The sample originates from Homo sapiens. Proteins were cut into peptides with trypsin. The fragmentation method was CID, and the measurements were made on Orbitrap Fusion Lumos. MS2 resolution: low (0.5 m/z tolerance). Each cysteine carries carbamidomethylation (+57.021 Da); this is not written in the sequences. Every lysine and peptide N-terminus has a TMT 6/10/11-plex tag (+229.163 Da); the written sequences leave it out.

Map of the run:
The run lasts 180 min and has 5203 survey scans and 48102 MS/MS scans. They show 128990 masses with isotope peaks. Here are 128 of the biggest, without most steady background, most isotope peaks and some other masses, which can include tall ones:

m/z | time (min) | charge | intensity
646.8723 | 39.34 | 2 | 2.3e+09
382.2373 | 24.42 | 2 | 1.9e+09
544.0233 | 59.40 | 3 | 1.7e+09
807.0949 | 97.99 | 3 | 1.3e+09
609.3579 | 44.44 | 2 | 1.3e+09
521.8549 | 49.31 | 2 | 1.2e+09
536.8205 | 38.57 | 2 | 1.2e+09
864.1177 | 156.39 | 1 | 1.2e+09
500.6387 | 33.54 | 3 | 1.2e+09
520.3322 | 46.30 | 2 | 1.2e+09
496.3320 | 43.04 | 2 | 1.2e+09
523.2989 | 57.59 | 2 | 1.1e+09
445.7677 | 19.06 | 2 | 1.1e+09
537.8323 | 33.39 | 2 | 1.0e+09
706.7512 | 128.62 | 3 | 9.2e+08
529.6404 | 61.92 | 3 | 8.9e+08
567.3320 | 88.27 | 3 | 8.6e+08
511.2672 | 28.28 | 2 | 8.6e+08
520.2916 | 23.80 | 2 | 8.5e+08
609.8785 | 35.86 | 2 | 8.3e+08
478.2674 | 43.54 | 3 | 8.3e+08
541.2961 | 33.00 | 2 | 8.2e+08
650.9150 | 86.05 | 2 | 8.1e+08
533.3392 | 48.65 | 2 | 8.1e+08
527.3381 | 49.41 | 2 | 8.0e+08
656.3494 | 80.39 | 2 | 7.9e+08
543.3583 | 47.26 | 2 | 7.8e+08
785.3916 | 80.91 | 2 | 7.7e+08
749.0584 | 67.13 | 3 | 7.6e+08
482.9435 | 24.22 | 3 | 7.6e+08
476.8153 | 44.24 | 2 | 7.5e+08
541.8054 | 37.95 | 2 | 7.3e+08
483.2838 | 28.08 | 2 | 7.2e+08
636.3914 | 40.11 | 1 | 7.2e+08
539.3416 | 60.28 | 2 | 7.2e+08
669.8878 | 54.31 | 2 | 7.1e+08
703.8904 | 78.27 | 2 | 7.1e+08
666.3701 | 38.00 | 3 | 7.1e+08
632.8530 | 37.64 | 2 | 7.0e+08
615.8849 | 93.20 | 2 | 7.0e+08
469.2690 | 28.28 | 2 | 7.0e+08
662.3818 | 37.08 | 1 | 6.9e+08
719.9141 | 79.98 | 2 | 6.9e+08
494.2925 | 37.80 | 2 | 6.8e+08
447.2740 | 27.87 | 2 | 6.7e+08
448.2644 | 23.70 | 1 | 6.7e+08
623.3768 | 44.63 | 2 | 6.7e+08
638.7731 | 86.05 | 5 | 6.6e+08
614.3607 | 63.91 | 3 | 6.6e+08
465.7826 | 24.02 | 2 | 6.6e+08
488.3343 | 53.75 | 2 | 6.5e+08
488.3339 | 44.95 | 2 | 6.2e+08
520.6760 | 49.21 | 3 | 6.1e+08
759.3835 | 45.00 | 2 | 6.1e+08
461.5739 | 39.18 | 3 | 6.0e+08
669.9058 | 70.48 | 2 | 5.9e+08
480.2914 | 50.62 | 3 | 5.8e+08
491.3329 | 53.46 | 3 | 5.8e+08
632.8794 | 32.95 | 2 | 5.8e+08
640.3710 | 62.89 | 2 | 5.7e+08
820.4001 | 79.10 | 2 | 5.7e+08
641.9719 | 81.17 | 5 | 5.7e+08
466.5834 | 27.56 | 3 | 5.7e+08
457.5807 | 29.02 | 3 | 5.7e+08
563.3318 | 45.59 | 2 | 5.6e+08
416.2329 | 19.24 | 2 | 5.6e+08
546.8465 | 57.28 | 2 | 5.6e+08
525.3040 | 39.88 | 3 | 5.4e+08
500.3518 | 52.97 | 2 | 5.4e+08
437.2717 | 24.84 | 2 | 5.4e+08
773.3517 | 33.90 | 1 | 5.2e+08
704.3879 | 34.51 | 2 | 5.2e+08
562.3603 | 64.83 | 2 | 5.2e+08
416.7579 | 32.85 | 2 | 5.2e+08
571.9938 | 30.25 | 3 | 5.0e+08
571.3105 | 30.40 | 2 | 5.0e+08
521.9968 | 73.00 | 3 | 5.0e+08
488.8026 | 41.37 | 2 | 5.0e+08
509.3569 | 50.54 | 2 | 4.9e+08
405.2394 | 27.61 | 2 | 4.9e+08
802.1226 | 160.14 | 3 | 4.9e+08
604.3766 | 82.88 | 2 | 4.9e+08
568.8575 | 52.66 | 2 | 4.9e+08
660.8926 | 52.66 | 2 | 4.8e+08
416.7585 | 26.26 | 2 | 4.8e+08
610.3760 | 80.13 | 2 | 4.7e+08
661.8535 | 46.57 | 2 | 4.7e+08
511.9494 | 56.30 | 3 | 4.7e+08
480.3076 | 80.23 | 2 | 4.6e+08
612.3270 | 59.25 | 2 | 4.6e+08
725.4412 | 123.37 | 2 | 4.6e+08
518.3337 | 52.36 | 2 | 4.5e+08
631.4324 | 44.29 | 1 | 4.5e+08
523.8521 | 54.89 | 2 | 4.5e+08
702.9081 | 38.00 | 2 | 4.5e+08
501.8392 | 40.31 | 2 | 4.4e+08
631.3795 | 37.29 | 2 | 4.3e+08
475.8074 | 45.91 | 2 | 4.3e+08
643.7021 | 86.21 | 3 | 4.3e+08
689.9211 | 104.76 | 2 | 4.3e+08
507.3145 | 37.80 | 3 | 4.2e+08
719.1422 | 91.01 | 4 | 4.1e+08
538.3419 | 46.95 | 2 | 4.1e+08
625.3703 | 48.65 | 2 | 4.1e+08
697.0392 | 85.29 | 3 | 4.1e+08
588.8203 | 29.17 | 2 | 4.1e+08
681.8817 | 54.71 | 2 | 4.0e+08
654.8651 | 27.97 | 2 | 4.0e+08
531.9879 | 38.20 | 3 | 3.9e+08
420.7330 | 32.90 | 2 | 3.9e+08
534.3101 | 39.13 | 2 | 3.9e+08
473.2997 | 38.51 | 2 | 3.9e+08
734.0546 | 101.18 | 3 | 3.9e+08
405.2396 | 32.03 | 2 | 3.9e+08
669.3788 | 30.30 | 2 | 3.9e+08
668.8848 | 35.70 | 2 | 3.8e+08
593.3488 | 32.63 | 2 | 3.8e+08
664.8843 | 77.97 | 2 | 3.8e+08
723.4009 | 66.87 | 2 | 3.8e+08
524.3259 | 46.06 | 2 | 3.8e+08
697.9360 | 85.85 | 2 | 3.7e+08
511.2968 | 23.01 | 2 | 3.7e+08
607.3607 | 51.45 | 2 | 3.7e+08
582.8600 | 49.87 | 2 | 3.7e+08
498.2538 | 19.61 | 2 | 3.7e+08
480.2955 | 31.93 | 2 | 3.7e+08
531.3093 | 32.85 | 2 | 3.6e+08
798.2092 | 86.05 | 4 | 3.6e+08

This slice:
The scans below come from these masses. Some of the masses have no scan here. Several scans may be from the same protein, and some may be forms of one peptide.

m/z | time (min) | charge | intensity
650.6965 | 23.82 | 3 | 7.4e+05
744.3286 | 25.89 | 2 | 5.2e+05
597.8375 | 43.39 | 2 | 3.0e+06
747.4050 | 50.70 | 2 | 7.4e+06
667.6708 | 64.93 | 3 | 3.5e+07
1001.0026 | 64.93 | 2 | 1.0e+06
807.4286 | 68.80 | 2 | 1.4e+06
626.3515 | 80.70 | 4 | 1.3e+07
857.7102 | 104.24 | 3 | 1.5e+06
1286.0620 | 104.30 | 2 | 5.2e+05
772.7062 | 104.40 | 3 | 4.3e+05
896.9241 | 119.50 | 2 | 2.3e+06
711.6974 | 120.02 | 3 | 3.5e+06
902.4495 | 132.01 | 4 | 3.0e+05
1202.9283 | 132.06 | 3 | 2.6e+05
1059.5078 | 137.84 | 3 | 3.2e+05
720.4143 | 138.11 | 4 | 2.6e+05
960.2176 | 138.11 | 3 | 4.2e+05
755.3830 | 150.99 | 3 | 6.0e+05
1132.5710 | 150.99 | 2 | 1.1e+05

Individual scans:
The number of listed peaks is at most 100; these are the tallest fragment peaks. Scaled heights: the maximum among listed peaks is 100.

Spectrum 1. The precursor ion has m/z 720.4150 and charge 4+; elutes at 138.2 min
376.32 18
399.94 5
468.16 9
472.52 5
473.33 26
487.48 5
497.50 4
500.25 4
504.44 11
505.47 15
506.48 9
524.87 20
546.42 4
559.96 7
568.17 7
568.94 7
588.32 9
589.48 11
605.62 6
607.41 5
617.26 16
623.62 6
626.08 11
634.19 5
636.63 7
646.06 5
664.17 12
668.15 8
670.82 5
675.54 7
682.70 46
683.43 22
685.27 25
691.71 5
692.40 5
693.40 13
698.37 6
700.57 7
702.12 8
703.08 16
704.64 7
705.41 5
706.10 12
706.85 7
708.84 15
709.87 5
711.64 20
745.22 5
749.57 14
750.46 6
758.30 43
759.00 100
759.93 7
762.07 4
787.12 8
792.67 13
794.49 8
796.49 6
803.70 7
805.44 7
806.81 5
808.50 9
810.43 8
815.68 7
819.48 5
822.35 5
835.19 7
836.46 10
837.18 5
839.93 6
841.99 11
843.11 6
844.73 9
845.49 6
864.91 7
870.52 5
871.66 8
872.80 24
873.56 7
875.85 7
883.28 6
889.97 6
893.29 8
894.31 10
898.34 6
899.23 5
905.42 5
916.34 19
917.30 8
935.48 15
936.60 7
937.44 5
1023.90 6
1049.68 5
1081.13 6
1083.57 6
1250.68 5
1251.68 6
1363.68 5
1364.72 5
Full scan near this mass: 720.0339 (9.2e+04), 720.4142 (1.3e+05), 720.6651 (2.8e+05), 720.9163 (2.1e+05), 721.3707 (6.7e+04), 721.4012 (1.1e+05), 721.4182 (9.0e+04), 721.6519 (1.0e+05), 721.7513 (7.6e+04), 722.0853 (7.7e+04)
Fragment assignments: 376.32 [y1 +K], 504.44 [y2 +Q], 758.30 [y9^2+], 872.80 [y11^2+ +DL], 916.34 [y12^2+ +S], 808.50 [y17^3+], 935.48 [b6], 524.87 [b7^2+ +L], 1250.68 [b9 +SD], 626.08 [b9^2+], 1363.68 [b10 +L], 682.70 [b10^2+], 936.60 [b6 isotope], 1364.72 [b10 isotope]
First choice: NLYSLDLSDLPLDKLSEQK
Match probability: 0.99
Protein: Ral GTPase-activating protein subunit alpha-1 (RALGAPA1, Q6GYQ0)

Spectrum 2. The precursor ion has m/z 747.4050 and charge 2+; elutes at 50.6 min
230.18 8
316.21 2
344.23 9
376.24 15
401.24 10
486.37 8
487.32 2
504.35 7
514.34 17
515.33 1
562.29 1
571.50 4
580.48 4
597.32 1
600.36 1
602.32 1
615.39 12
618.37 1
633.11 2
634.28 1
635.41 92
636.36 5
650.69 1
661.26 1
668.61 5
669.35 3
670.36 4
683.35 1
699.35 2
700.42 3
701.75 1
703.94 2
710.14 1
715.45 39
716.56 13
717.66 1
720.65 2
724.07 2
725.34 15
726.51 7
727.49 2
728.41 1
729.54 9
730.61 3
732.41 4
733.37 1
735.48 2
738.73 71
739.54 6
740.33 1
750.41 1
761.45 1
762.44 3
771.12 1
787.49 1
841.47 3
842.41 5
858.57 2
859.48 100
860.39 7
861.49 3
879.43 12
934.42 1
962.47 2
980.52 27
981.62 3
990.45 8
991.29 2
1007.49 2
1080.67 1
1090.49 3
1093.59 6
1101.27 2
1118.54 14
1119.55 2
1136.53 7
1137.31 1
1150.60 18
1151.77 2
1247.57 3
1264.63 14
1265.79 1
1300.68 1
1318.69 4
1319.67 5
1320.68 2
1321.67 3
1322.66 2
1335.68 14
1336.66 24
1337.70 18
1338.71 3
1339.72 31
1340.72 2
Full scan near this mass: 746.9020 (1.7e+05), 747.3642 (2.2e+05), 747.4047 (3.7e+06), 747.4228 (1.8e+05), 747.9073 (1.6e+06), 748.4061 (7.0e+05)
Fragment assignments: 376.24 [y1 +K], 504.35 [y2 +Q], 635.41 [y3 +M], 879.43 [y5 +ED], 980.52 [y6 +T], 1093.59 [y7 +L], 1150.60 [y8 +G], 344.23 [b1 +N], 401.24 [b2 +G], 514.34 [b3 +L], 615.39 [b4 +T], 859.48 [b6 +ED], 990.45 [b7 +M], 1118.54 [b8 +Q], 732.41 [y4-H2O], 841.47 [b6-H2O], 842.41 [b6-NH3], 316.21 [a1], 738.73 [prec-H2O^2+], 515.33 [b3 isotope], 636.36 [y3 isotope], 860.39 [b6 isotope], 981.62 [y6 isotope], 991.29 [b7 isotope], 1119.55 [b8 isotope], 1151.77 [y8 isotope]
First choice: NGLTEDMQK
Match probability: 0.99
Protein: Uncharacterized protein CXorf38 (CXorf38, Q8TB03)

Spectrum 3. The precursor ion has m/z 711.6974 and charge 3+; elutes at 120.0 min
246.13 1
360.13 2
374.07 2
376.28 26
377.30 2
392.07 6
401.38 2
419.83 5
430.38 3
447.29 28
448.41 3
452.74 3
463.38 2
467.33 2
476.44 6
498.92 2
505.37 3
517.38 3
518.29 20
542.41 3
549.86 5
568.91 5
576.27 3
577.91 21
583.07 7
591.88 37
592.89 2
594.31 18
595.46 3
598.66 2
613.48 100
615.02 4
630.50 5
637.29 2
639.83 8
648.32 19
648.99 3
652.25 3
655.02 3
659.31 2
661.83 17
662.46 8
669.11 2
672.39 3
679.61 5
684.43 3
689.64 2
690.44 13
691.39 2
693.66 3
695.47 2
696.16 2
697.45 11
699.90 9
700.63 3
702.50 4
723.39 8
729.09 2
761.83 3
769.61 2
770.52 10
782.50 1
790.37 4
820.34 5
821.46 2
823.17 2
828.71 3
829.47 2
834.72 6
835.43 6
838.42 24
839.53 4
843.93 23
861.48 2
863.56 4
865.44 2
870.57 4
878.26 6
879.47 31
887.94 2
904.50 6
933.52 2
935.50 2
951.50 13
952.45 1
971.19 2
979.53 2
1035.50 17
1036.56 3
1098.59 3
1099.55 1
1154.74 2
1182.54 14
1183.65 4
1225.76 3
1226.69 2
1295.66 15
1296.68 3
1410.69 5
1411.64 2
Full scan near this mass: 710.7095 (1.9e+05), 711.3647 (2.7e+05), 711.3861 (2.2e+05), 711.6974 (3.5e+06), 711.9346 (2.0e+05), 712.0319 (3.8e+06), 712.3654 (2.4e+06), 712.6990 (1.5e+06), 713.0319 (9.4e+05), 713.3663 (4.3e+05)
Fragment assignments: 376.28 [y1 +K], 447.29 [y2 +A], 594.31 [y3 +M[Oxidation]], 723.39 [y4 +E], 838.42 [y5 +D], 951.50 [y6 +L], 1098.59 [y7 +F], 549.86 [y7^2+], 672.39 [y9^2+ +NM], 517.38 [b3 +SLS], 630.50 [b4 +L], 790.37 [b5 +C], 904.50 [b6 +N], 1035.50 [b7 +M], 518.29 [b7^2+], 1182.54 [b8 +F], 591.88 [b8^2+], 1295.66 [b9 +L], 648.32 [b9^2+], 1410.69 [b10 +D], 770.52 [b11^2+ +E], 879.47 [b13^2+ +M[Oxidation]A], 933.52 [y6-H2O], 377.30 [y1 isotope], 448.41 [y2 isotope], 595.46 [y3 isotope], 839.53 [y5 isotope], 952.45 [y6 isotope], 1036.56 [b7 isotope], 1099.55 [y7 isotope], 1183.65 [b8 isotope], 1296.68 [b9 isotope], 1411.64 [b10 isotope]
First choice: SLSLCNMFLDEM[Oxidation]AK
Match probability: 0.99
Protein: Nck-associated protein 1 (NCKAP1, Q9Y2A7)

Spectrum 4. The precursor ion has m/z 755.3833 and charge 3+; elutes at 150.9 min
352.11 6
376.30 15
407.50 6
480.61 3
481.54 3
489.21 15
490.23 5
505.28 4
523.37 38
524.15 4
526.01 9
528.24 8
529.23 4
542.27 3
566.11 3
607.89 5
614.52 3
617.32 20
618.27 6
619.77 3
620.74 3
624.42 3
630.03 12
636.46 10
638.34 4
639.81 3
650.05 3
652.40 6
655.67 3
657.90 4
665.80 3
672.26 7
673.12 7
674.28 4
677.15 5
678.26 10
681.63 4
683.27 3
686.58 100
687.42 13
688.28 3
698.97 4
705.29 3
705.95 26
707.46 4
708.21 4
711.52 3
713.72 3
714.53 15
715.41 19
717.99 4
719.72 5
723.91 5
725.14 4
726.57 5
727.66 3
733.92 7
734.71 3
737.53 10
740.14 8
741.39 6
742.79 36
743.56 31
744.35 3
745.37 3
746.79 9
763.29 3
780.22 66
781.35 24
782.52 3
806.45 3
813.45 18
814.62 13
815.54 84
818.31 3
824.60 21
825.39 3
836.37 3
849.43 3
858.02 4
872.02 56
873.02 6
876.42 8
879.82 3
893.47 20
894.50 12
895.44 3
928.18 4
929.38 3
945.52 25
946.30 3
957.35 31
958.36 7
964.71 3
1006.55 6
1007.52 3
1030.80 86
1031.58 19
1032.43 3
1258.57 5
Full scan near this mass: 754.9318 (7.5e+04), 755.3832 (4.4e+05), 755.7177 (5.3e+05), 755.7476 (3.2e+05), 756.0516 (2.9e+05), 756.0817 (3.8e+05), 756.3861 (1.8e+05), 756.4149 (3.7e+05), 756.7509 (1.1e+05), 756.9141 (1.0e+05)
Fragment assignments: 352.11 [y2 +FW], 489.21 [y3 +H], 617.32 [y4 +Q], 780.22 [y5 +Y], 893.47 [y6 +L], 1006.55 [y7 +L], 714.53 [b4], 813.45 [b5 +V], 1258.57 [b9], 630.03 [b9^2+], 686.58 [b10^2+ +L], 742.79 [b11^2+ +L], 824.60 [b12^2+ +Y], 957.35 [b14^2+ +QH], 1030.80 [b15^2+ +F], 763.29 [y5-NH3], 876.42 [y6-NH3], 815.54 [b12-H2O^2+], 490.23 [y3 isotope], 618.27 [y4 isotope], 781.35 [y5 isotope], 894.50 [y6 isotope], 1007.52 [y7 isotope]
First choice: NLAWVDSDQLLYQHFW
Match probability: 0.99
Protein: Large ribosomal subunit protein mL37 (MRPL37, Q9BZE1)

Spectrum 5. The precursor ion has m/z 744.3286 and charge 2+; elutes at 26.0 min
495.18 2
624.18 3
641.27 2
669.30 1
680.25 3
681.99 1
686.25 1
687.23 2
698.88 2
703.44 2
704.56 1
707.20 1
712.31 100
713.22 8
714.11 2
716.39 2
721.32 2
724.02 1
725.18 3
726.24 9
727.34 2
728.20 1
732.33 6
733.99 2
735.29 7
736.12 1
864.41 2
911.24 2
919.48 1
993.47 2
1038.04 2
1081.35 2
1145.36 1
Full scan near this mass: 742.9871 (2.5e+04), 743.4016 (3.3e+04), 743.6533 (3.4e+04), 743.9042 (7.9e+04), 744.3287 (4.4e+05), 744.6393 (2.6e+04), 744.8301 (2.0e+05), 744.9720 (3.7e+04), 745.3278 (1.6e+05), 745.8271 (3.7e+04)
Fragment assignments: 495.18 [y3 +CCR], 624.18 [y4 +E], 864.41 [b6], 993.47 [b7 +E]
First choice: LM[Oxidation]SSAEECCR
Match probability: 0.90
Protein: Integrator complex subunit 1 (INTS1, Q8N201)

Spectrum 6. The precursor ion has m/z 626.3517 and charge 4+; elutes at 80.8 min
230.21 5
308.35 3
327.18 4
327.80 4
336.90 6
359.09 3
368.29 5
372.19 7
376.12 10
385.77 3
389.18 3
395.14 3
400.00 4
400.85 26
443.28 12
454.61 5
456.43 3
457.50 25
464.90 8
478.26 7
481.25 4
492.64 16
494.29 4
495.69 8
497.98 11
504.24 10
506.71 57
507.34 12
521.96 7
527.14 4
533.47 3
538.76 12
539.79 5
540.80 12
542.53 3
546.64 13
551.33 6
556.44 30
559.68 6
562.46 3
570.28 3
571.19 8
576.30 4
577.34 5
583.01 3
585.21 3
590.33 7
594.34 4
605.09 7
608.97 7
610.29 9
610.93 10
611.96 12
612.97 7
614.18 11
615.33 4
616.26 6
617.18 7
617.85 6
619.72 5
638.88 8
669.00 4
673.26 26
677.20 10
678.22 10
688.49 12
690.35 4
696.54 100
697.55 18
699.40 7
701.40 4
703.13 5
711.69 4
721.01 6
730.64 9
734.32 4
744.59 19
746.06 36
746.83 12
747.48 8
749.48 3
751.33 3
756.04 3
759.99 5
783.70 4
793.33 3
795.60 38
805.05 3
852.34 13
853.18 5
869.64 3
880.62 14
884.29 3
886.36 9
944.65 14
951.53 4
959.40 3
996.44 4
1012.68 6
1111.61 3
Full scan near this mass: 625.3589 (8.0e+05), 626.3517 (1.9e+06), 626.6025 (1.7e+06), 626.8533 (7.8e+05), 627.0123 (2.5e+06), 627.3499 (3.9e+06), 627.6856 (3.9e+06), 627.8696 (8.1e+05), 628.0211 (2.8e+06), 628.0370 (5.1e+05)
Fragment assignments: 395.14 [y3 +GYR], 494.29 [y4 +V], 540.80 [y7^2+ +KND], 696.54 [y10^2+ +PVD], 746.06 [y11^2+ +V], 795.60 [y12^2+ +V], 852.34 [y13^2+ +L], 880.62 [y14^2+ +G], 944.65 [y16^2+ +GA], 478.26 [b2 +TF], 400.85 [b6^2+], 457.50 [b7^2+ +L], 1012.68 [b8 +V], 506.71 [b8^2+], 1111.61 [b9 +V], 556.44 [b9^2+], 497.98 [y11^3+ or b8-H2O^2+]
First choice: TFHGAGLVVPVDKNDVGYR
Match probability: 0.99
Protein: Histone PARylation factor 1 (HPF1, Q9NWY4)

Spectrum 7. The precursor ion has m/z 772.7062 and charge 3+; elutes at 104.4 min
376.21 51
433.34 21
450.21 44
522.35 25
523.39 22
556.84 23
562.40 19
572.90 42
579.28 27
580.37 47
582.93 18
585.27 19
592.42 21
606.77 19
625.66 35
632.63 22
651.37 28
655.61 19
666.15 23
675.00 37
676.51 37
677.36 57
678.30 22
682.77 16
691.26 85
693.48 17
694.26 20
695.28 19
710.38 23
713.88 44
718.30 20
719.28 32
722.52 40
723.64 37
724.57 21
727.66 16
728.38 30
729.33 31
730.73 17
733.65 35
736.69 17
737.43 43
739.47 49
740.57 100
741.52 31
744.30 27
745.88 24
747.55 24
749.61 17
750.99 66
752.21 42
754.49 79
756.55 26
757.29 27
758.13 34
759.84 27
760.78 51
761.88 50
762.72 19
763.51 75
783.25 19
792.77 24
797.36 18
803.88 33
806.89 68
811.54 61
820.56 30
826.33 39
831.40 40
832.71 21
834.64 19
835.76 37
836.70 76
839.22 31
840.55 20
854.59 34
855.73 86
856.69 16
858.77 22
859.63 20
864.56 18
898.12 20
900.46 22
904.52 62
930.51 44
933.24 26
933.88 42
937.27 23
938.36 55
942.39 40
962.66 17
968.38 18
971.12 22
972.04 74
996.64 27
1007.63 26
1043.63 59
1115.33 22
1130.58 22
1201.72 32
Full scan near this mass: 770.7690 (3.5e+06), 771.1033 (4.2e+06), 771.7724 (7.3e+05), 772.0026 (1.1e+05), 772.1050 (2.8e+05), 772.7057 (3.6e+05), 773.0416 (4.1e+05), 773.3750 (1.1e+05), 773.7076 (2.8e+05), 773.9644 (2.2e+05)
Fragment assignments: 450.21 [y3 +FQR], 579.28 [y4 +E], 710.38 [y5 +M], 839.22 [y6 +E], 968.38 [y7 +E], 1115.33 [y8 +M[Oxidation]], 937.27 [y16^2+], 831.40 [b6], 930.51 [b7 +V], 1043.63 [b8 +L], 1130.58 [b9 +S], 1201.72 [b10 +A], 675.00 [b11^2+ +M[Oxidation]], 739.47 [b12^2+ +E], 803.88 [b13^2+ +E], 933.88 [b15^2+ +ME], 1007.63 [b16^2+ +F]
First choice: TLNASDVLSAM[Oxidation]EEMEFQR
Match probability: 0.90
Protein: DNA polymerase epsilon subunit 3 (POLE3, Q9NRF9)

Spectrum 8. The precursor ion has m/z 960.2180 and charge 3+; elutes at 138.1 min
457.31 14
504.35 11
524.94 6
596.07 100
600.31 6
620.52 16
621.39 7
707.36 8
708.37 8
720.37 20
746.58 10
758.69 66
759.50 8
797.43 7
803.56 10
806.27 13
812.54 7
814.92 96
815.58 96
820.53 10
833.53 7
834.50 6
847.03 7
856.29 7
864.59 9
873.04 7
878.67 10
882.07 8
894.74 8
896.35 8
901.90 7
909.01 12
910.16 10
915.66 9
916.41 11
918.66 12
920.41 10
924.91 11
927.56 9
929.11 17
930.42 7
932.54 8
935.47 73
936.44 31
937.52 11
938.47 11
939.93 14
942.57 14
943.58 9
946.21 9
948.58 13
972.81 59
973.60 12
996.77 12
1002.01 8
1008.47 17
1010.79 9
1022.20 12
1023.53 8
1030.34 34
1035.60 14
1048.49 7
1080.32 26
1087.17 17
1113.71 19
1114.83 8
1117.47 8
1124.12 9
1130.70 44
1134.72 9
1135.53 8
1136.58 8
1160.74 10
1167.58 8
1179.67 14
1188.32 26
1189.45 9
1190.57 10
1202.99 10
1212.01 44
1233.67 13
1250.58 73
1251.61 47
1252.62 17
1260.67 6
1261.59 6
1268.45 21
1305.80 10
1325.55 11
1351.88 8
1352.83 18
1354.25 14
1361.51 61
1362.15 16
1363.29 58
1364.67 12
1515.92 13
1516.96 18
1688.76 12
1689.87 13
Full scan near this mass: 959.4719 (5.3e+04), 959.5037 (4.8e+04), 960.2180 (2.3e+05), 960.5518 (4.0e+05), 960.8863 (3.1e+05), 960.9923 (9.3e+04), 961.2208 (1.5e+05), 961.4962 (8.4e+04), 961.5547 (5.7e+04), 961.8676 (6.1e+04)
The same neutral mass as scan 1, in a different charge state and at about the same time. Recurring here: scan 1's b6, b7^2+, b9, y2, y9^2+ and y12^2+.
Fragment assignments: 504.35 [y2 +QK], 720.37 [y4 +SE], 833.53 [y5 +L], 1190.57 [y6 +K], 596.07 [y6^2+], 1305.80 [y7 +D], 1515.92 [y9 +PL], 758.69 [y9^2+], 814.92 [y10^2+ +L], 916.41 [y12^2+ +SD], 972.81 [y13^2+ +L], 1030.34 [y14^2+ +D], 1212.01 [y17^2+ +YSL], 1268.45 [y18^2+ +L], 457.31 [b2 +NL], 620.52 [b3 +Y], 707.36 [b4 +S], 820.53 [b5 +L], 935.47 [b6 +D], 1048.49 [b7 +L], 524.94 [b7^2+], 1250.58 [b9 +SD], 1688.76 [b13], 1023.53 [b14^2+ +K], 1080.32 [b15^2+ +L], 1124.12 [b16^2+ +S], 1188.32 [b17^2+ +E], 1117.47 [b8-H2O], 621.39 [b3 isotope], 936.44 [b6 isotope], 1251.61 [b9 isotope], 1689.87 [b13 isotope]
First choice: NLYSLDLSDLPLDKLSEQK
Match probability: 0.99
Protein: Ral GTPase-activating protein subunit alpha-1 (RALGAPA1, Q6GYQ0)

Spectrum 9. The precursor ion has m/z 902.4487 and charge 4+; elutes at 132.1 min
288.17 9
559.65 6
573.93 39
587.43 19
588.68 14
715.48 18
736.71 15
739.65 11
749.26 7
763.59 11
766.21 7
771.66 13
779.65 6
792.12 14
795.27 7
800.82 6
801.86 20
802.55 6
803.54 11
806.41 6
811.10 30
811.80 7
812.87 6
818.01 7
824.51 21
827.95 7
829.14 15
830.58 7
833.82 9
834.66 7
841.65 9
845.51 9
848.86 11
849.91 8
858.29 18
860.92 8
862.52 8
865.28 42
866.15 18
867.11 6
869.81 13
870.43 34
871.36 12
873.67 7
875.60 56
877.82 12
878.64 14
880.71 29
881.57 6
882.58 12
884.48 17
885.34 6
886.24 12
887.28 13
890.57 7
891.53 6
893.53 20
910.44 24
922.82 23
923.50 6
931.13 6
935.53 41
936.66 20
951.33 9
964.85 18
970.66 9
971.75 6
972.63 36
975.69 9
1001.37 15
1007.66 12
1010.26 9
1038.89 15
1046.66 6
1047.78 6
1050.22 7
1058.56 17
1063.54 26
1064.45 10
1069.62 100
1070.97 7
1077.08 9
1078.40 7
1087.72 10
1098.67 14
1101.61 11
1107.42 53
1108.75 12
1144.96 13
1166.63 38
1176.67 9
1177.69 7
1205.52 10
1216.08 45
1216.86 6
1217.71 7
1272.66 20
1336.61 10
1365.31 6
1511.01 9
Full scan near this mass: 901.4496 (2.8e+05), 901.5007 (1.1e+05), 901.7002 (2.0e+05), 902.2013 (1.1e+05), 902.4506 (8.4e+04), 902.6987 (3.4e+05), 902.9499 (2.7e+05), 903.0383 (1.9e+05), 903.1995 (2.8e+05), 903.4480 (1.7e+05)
Fragment assignments: 288.17 [y2 +LR], 587.43 [y4 +WL], 715.48 [y5 +Q], 878.64 [y6 +Y], 935.53 [y7 +G], 1063.54 [y8 +Q], 1176.67 [y9 +L], 1069.62 [y25^3+], 573.93 [b6^2+], 736.71 [b9^2+ +PPM], 865.28 [b11^2+ +EE], 972.63 [b13^2+ +DV], 1001.37 [b14^2+ +G], 1058.56 [b15^2+ +D], 1166.63 [b17^2+ +TD], 1216.08 [b18^2+ +V], 1272.66 [b19^2+ +L], 1336.61 [b20^2+ +Q], 1365.31 [b21^2+ +G], 1511.01 [b23^2+ +YQ], 1046.66 [y8-NH3], 936.66 [y7 isotope], 1064.45 [y8 isotope], 1177.69 [y9 isotope]
First choice: DGEEKEPPMEEDVGDTDVLQGYQWLLR
Match probability: 0.99
Protein: Integrator complex subunit 1 (INTS1, Q8N201)

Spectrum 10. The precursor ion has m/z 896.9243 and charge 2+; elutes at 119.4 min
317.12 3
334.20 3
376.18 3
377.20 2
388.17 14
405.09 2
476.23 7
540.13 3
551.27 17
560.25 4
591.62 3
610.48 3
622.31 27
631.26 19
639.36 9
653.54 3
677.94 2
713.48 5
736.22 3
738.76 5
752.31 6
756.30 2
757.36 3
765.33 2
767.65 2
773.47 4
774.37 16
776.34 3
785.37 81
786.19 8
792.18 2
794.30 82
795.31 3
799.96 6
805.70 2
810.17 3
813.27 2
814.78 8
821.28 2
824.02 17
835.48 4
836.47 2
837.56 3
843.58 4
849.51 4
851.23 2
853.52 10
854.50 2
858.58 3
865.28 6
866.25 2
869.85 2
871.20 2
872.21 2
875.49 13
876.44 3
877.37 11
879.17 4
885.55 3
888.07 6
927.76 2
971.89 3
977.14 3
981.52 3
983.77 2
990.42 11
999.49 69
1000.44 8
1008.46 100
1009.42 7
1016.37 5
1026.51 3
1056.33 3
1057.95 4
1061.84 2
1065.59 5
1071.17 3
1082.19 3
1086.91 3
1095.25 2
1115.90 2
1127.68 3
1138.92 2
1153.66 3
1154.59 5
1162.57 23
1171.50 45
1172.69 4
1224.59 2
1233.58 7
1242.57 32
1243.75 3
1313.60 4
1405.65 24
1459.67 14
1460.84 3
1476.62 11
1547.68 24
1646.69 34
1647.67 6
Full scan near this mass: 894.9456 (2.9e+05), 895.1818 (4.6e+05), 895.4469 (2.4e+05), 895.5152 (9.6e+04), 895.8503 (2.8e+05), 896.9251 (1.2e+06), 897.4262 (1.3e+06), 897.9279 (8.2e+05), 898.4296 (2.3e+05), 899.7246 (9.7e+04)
Fragment assignments: -
First choice: no peptide assigned

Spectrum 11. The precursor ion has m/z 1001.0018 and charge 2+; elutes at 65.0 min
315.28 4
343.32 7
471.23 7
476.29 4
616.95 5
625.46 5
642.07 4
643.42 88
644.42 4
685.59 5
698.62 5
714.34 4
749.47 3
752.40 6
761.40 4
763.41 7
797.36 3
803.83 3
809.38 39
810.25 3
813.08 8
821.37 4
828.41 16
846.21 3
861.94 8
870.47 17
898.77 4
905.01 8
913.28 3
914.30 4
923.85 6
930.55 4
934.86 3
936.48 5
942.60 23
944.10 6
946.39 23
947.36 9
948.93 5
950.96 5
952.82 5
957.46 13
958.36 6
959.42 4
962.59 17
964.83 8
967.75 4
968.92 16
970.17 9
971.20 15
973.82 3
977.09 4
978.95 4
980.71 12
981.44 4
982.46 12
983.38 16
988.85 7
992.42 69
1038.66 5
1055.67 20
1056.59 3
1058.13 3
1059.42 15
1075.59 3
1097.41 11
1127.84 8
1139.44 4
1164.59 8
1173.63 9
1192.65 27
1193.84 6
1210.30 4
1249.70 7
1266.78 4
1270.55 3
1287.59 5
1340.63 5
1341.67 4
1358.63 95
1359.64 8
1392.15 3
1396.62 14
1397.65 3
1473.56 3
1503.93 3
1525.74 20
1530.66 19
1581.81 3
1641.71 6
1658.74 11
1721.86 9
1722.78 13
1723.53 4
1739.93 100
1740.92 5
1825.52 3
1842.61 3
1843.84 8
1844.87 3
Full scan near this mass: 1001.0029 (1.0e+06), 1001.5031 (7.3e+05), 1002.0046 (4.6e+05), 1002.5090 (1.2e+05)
Fragment assignments: 476.29 [y4], 752.40 [y6 +FE], 809.38 [y7 +G], 946.39 [y8 +H], 1059.42 [y9 +L], 1173.63 [y10 +N], 1287.59 [y11 +N], 1358.63 [y12 +A], 1530.66 [y14 +GD], 1658.74 [y15 +Q], 343.32 [b1 +L], 471.23 [b2 +Q], 643.42 [b4 +GD], 714.34 [b5 +A], 828.41 [b6 +N], 942.60 [b7 +N], 1055.67 [b8 +L], 1192.65 [b9 +H], 1249.70 [b10 +G], 1396.62 [b11 +F], 1525.74 [b12 +E], 1739.93 [b14 +VD], 870.47 [b14^2+], 1270.55 [y11-NH3], 1340.63 [y12-H2O], 1641.71 [y15-NH3], 1721.86 [b14-H2O], 1722.78 [b14-NH3], 315.28 [a1], 1164.59 [a9], 992.42 [prec-H2O^2+], 810.25 [y7 isotope], 947.36 [y8 isotope], 1056.59 [b8 isotope], 1193.84 [b9 isotope], 1359.64 [y12 isotope], 1397.65 [b11 isotope], 1740.92 [b14 isotope]
First choice: LQGDANNLHGFEVDSR
Match probability: 0.99
Protein: DNA-directed RNA polymerases I, II, and III subunit RPABC3 (POLR2H, P52434)

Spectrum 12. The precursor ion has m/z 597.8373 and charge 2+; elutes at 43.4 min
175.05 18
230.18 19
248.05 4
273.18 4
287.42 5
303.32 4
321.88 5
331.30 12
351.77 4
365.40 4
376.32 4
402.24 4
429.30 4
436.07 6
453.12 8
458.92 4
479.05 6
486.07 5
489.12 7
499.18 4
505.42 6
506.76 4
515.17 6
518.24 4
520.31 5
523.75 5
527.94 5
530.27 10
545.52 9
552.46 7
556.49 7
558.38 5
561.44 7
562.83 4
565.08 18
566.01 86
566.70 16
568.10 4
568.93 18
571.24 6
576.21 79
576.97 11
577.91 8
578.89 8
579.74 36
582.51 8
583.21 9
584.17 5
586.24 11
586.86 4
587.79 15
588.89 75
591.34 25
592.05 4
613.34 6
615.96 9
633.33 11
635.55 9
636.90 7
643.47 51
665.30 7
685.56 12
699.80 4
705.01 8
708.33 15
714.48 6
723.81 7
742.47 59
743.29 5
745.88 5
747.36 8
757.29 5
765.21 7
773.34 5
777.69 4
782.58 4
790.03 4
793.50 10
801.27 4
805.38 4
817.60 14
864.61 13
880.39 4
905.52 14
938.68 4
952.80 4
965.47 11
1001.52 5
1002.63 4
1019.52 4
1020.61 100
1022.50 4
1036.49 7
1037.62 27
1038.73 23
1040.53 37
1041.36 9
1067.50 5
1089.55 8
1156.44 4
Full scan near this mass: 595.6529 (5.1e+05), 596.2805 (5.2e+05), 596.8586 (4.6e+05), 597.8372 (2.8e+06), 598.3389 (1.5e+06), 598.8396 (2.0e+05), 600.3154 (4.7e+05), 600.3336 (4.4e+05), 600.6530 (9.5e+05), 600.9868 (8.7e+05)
Fragment assignments: 175.05 [y1 +R], 793.50 [y6], 864.61 [y7 +A], 331.30 [b1 +T], 402.24 [b2 +A], 530.27 [b3 +Q], 643.47 [b4 +L], 742.47 [b5 +V], 905.52 [b6 +Y], 1020.61 [b7 +D], 273.18 [y2-NH3], 303.32 [a1], 714.48 [a5], 588.89 [prec-H2O^2+], 743.29 [b5 isotope]
First choice: TAQLVYDR
Match probability: 0.99
Protein: Ectonucleoside triphosphate diphosphohydrolase 7 (ENTPD7, Q9NQZ7)

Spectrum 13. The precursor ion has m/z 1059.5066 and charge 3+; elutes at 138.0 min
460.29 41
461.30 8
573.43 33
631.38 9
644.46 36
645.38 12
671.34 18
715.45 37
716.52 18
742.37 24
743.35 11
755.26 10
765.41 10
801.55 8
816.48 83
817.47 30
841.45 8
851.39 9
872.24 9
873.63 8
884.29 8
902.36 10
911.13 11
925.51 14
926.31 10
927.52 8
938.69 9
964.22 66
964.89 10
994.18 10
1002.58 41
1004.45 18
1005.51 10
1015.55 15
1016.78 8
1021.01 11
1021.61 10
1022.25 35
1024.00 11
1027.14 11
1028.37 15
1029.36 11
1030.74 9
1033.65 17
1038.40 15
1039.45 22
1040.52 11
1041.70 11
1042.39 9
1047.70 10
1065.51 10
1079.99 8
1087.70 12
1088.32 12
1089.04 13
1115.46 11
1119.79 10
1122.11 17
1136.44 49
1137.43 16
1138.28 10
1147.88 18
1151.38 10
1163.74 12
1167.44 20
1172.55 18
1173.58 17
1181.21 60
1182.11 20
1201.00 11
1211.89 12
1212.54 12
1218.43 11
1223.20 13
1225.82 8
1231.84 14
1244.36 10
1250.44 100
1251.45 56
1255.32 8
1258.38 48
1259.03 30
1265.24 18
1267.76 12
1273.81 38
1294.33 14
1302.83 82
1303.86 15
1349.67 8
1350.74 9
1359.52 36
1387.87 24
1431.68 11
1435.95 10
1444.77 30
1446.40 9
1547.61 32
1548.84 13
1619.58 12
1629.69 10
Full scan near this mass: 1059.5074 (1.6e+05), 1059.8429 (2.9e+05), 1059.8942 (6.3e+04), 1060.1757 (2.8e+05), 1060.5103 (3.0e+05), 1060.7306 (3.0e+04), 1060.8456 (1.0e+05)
Fragment assignments: -
First choice: none found

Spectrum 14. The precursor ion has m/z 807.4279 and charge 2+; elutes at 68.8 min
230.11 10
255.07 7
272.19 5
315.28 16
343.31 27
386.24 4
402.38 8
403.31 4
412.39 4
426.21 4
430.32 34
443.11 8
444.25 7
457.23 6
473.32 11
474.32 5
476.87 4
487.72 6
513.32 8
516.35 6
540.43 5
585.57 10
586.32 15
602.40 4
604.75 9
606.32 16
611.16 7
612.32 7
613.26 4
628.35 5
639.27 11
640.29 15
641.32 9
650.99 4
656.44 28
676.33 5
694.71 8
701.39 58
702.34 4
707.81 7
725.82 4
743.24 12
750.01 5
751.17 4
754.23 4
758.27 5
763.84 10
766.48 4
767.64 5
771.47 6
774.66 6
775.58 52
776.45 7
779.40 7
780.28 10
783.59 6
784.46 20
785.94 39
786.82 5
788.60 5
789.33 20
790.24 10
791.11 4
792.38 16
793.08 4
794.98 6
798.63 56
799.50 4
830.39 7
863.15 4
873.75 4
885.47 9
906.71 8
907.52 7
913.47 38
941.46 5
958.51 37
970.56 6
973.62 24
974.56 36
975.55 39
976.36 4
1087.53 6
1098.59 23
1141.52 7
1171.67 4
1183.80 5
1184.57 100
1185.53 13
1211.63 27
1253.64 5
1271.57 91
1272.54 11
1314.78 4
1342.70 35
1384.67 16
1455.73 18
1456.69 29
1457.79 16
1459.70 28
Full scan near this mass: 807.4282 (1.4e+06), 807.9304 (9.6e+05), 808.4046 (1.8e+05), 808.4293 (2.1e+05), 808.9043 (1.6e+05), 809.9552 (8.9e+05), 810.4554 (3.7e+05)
Fragment assignments: 272.19 [y2 +PR], 516.35 [y4 +LM], 701.39 [y6 +GQ], 830.39 [y7 +E], 958.51 [y8 +Q], 1087.53 [y9 +E], 1184.57 [y10 +P], 1271.57 [y11 +S], 343.31 [b1 +L], 430.32 [b2 +S], 656.44 [b4 +PE], 784.46 [b5 +Q], 913.47 [b6 +E], 970.56 [b7 +G], 1098.59 [b8 +Q], 1211.63 [b9 +L], 1342.70 [b10 +M], 255.07 [y2-NH3], 386.24 [y3-NH3], 941.46 [y8-NH3], 1253.64 [y11-H2O], 412.39 [b2-H2O], 766.48 [b5-H2O], 315.28 [a1], 402.38 [a2], 628.35 [a4], 885.47 [a6], 798.63 [prec-H2O^2+], 702.34 [y6 isotope], 1185.53 [y10 isotope], 1272.54 [y11 isotope]
First choice: LSPEQEGQLMPR
Match probability: 0.99
Protein: Integrator complex subunit 1 (INTS1, Q8N201)

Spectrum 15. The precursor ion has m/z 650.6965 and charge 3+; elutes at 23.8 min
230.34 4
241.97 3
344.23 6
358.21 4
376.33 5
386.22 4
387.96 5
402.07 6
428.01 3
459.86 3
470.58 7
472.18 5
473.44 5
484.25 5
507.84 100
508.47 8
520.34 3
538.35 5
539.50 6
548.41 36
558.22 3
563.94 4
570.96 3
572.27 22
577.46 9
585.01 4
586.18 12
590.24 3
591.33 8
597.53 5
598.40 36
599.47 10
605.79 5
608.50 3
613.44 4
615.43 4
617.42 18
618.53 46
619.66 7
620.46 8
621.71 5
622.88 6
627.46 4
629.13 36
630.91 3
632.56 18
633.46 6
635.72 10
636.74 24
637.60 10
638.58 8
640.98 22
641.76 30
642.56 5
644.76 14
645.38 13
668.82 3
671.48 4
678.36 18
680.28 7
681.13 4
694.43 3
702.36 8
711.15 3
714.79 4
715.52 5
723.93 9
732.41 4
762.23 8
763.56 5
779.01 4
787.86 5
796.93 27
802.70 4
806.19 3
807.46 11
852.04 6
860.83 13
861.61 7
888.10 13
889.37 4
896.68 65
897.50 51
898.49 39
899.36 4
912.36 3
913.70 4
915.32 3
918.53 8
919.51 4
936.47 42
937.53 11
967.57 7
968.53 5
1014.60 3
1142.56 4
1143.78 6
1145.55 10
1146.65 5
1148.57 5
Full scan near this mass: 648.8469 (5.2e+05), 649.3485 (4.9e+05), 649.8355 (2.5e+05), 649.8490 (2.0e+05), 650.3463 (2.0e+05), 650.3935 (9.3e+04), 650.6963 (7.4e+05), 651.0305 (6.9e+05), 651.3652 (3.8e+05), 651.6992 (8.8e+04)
Fragment assignments: 376.33 [y1 +K], 591.33 [y3 +SQ], 678.36 [y4 +S], 807.46 [y5 +E], 936.47 [y6 +E], 1148.57 [y8 +PD], 618.53 [y9^2+ +S], 796.93 [y10^2+ +K], 715.52 [b2 +QK], 1014.60 [b5 +SPD], 507.84 [b5^2+], 1143.78 [b6 +E], 572.27 [b6^2+], 636.74 [b7^2+ +E], 723.93 [b9^2+ +SS], 644.76 [prec-H2O^3+], 937.53 [y6 isotope]
First choice: QKSPDEESSQK
Match probability: 0.99
Protein: Phosphofurin acidic cluster sorting protein 2 (PACS2, Q86VP3)

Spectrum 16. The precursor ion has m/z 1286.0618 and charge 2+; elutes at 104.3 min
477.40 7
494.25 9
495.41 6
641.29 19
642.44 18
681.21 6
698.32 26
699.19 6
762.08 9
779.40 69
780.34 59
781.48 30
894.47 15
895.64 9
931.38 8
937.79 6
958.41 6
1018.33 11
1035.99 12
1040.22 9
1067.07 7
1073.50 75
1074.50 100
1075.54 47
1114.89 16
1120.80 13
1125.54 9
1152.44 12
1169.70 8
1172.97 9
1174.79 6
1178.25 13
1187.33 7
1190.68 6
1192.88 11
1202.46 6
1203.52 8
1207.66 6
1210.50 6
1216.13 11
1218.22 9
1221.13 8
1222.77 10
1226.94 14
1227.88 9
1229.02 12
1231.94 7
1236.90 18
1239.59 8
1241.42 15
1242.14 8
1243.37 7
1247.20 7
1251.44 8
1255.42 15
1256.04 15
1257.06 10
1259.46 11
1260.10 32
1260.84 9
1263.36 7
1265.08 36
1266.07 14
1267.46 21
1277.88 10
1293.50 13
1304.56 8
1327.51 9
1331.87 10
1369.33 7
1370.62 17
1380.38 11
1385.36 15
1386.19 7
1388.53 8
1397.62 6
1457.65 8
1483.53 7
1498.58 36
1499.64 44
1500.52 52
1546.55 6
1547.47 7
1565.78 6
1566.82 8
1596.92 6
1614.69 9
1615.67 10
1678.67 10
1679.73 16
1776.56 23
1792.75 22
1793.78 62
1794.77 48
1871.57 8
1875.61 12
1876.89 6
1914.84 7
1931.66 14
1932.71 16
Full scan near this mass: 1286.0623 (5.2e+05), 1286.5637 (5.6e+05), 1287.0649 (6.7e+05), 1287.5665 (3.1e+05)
Fragment assignments: 779.40 [y6], 894.47 [y7 +D], 1498.58 [y12], 1776.56 [y14 +YD], 494.25 [b2 +TY], 641.29 [b3 +F], 698.32 [b4 +G], 958.41 [b6 +PY], 1073.50 [b7 +D], 1202.46 [b8 +E], 1792.75 [b13], 1251.44 [y10-NH3], 1546.55 [b11-H2O], 699.19 [b4 isotope], 895.64 [y7 isotope], 1547.47 [b11-H2O isotope]
First choice: TYFGPYDETTCIDWTDDSR
Match probability: 0.99
Protein: Periodic tryptophan protein 2 homolog (PWP2, Q15269)

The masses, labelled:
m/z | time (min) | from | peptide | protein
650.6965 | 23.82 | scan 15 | QKSPDEESSQK | PACS2
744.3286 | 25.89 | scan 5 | LM[Oxidation]SSAEECCR | INTS1
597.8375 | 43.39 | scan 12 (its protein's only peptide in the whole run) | TAQLVYDR | ENTPD7 (rests on one peptide)
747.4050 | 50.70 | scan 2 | NGLTEDMQK | CXorf38
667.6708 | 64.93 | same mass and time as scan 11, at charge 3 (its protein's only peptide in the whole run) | LQGDANNLHGFEVDSR | POLR2H (rests on one peptide)
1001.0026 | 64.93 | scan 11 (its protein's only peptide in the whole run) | LQGDANNLHGFEVDSR | POLR2H (rests on one peptide)
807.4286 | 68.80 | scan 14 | LSPEQEGQLMPR | INTS1
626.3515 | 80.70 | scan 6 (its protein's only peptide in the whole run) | TFHGAGLVVPVDKNDVGYR | HPF1 (rests on one peptide)
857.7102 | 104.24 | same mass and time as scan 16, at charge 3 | TYFGPYDETTCIDWTDDSR | PWP2
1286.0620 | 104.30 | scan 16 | TYFGPYDETTCIDWTDDSR | PWP2
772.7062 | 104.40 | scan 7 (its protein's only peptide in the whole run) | TLNASDVLSAM[Oxidation]EEMEFQR | POLE3 (rests on one peptide)
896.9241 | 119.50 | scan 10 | unlabelled | -
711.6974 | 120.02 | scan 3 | SLSLCNMFLDEM[Oxidation]AK | NCKAP1
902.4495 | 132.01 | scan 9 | DGEEKEPPMEEDVGDTDVLQGYQWLLR | INTS1
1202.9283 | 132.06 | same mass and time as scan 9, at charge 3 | DGEEKEPPMEEDVGDTDVLQGYQWLLR | INTS1
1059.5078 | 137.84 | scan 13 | unlabelled | -
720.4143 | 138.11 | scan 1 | NLYSLDLSDLPLDKLSEQK | RALGAPA1
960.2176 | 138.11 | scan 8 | NLYSLDLSDLPLDKLSEQK | RALGAPA1
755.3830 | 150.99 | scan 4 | NLAWVDSDQLLYQHFW | MRPL37
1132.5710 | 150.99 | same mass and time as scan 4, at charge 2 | NLAWVDSDQLLYQHFW | MRPL37

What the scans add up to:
- Scans 5, 9 and 14: 3 peptides of Integrator complex subunit 1 (INTS1, Q8N201). These scans cover residues 306-317, 1005-1031 and 2091-2100 of its 2190 residues.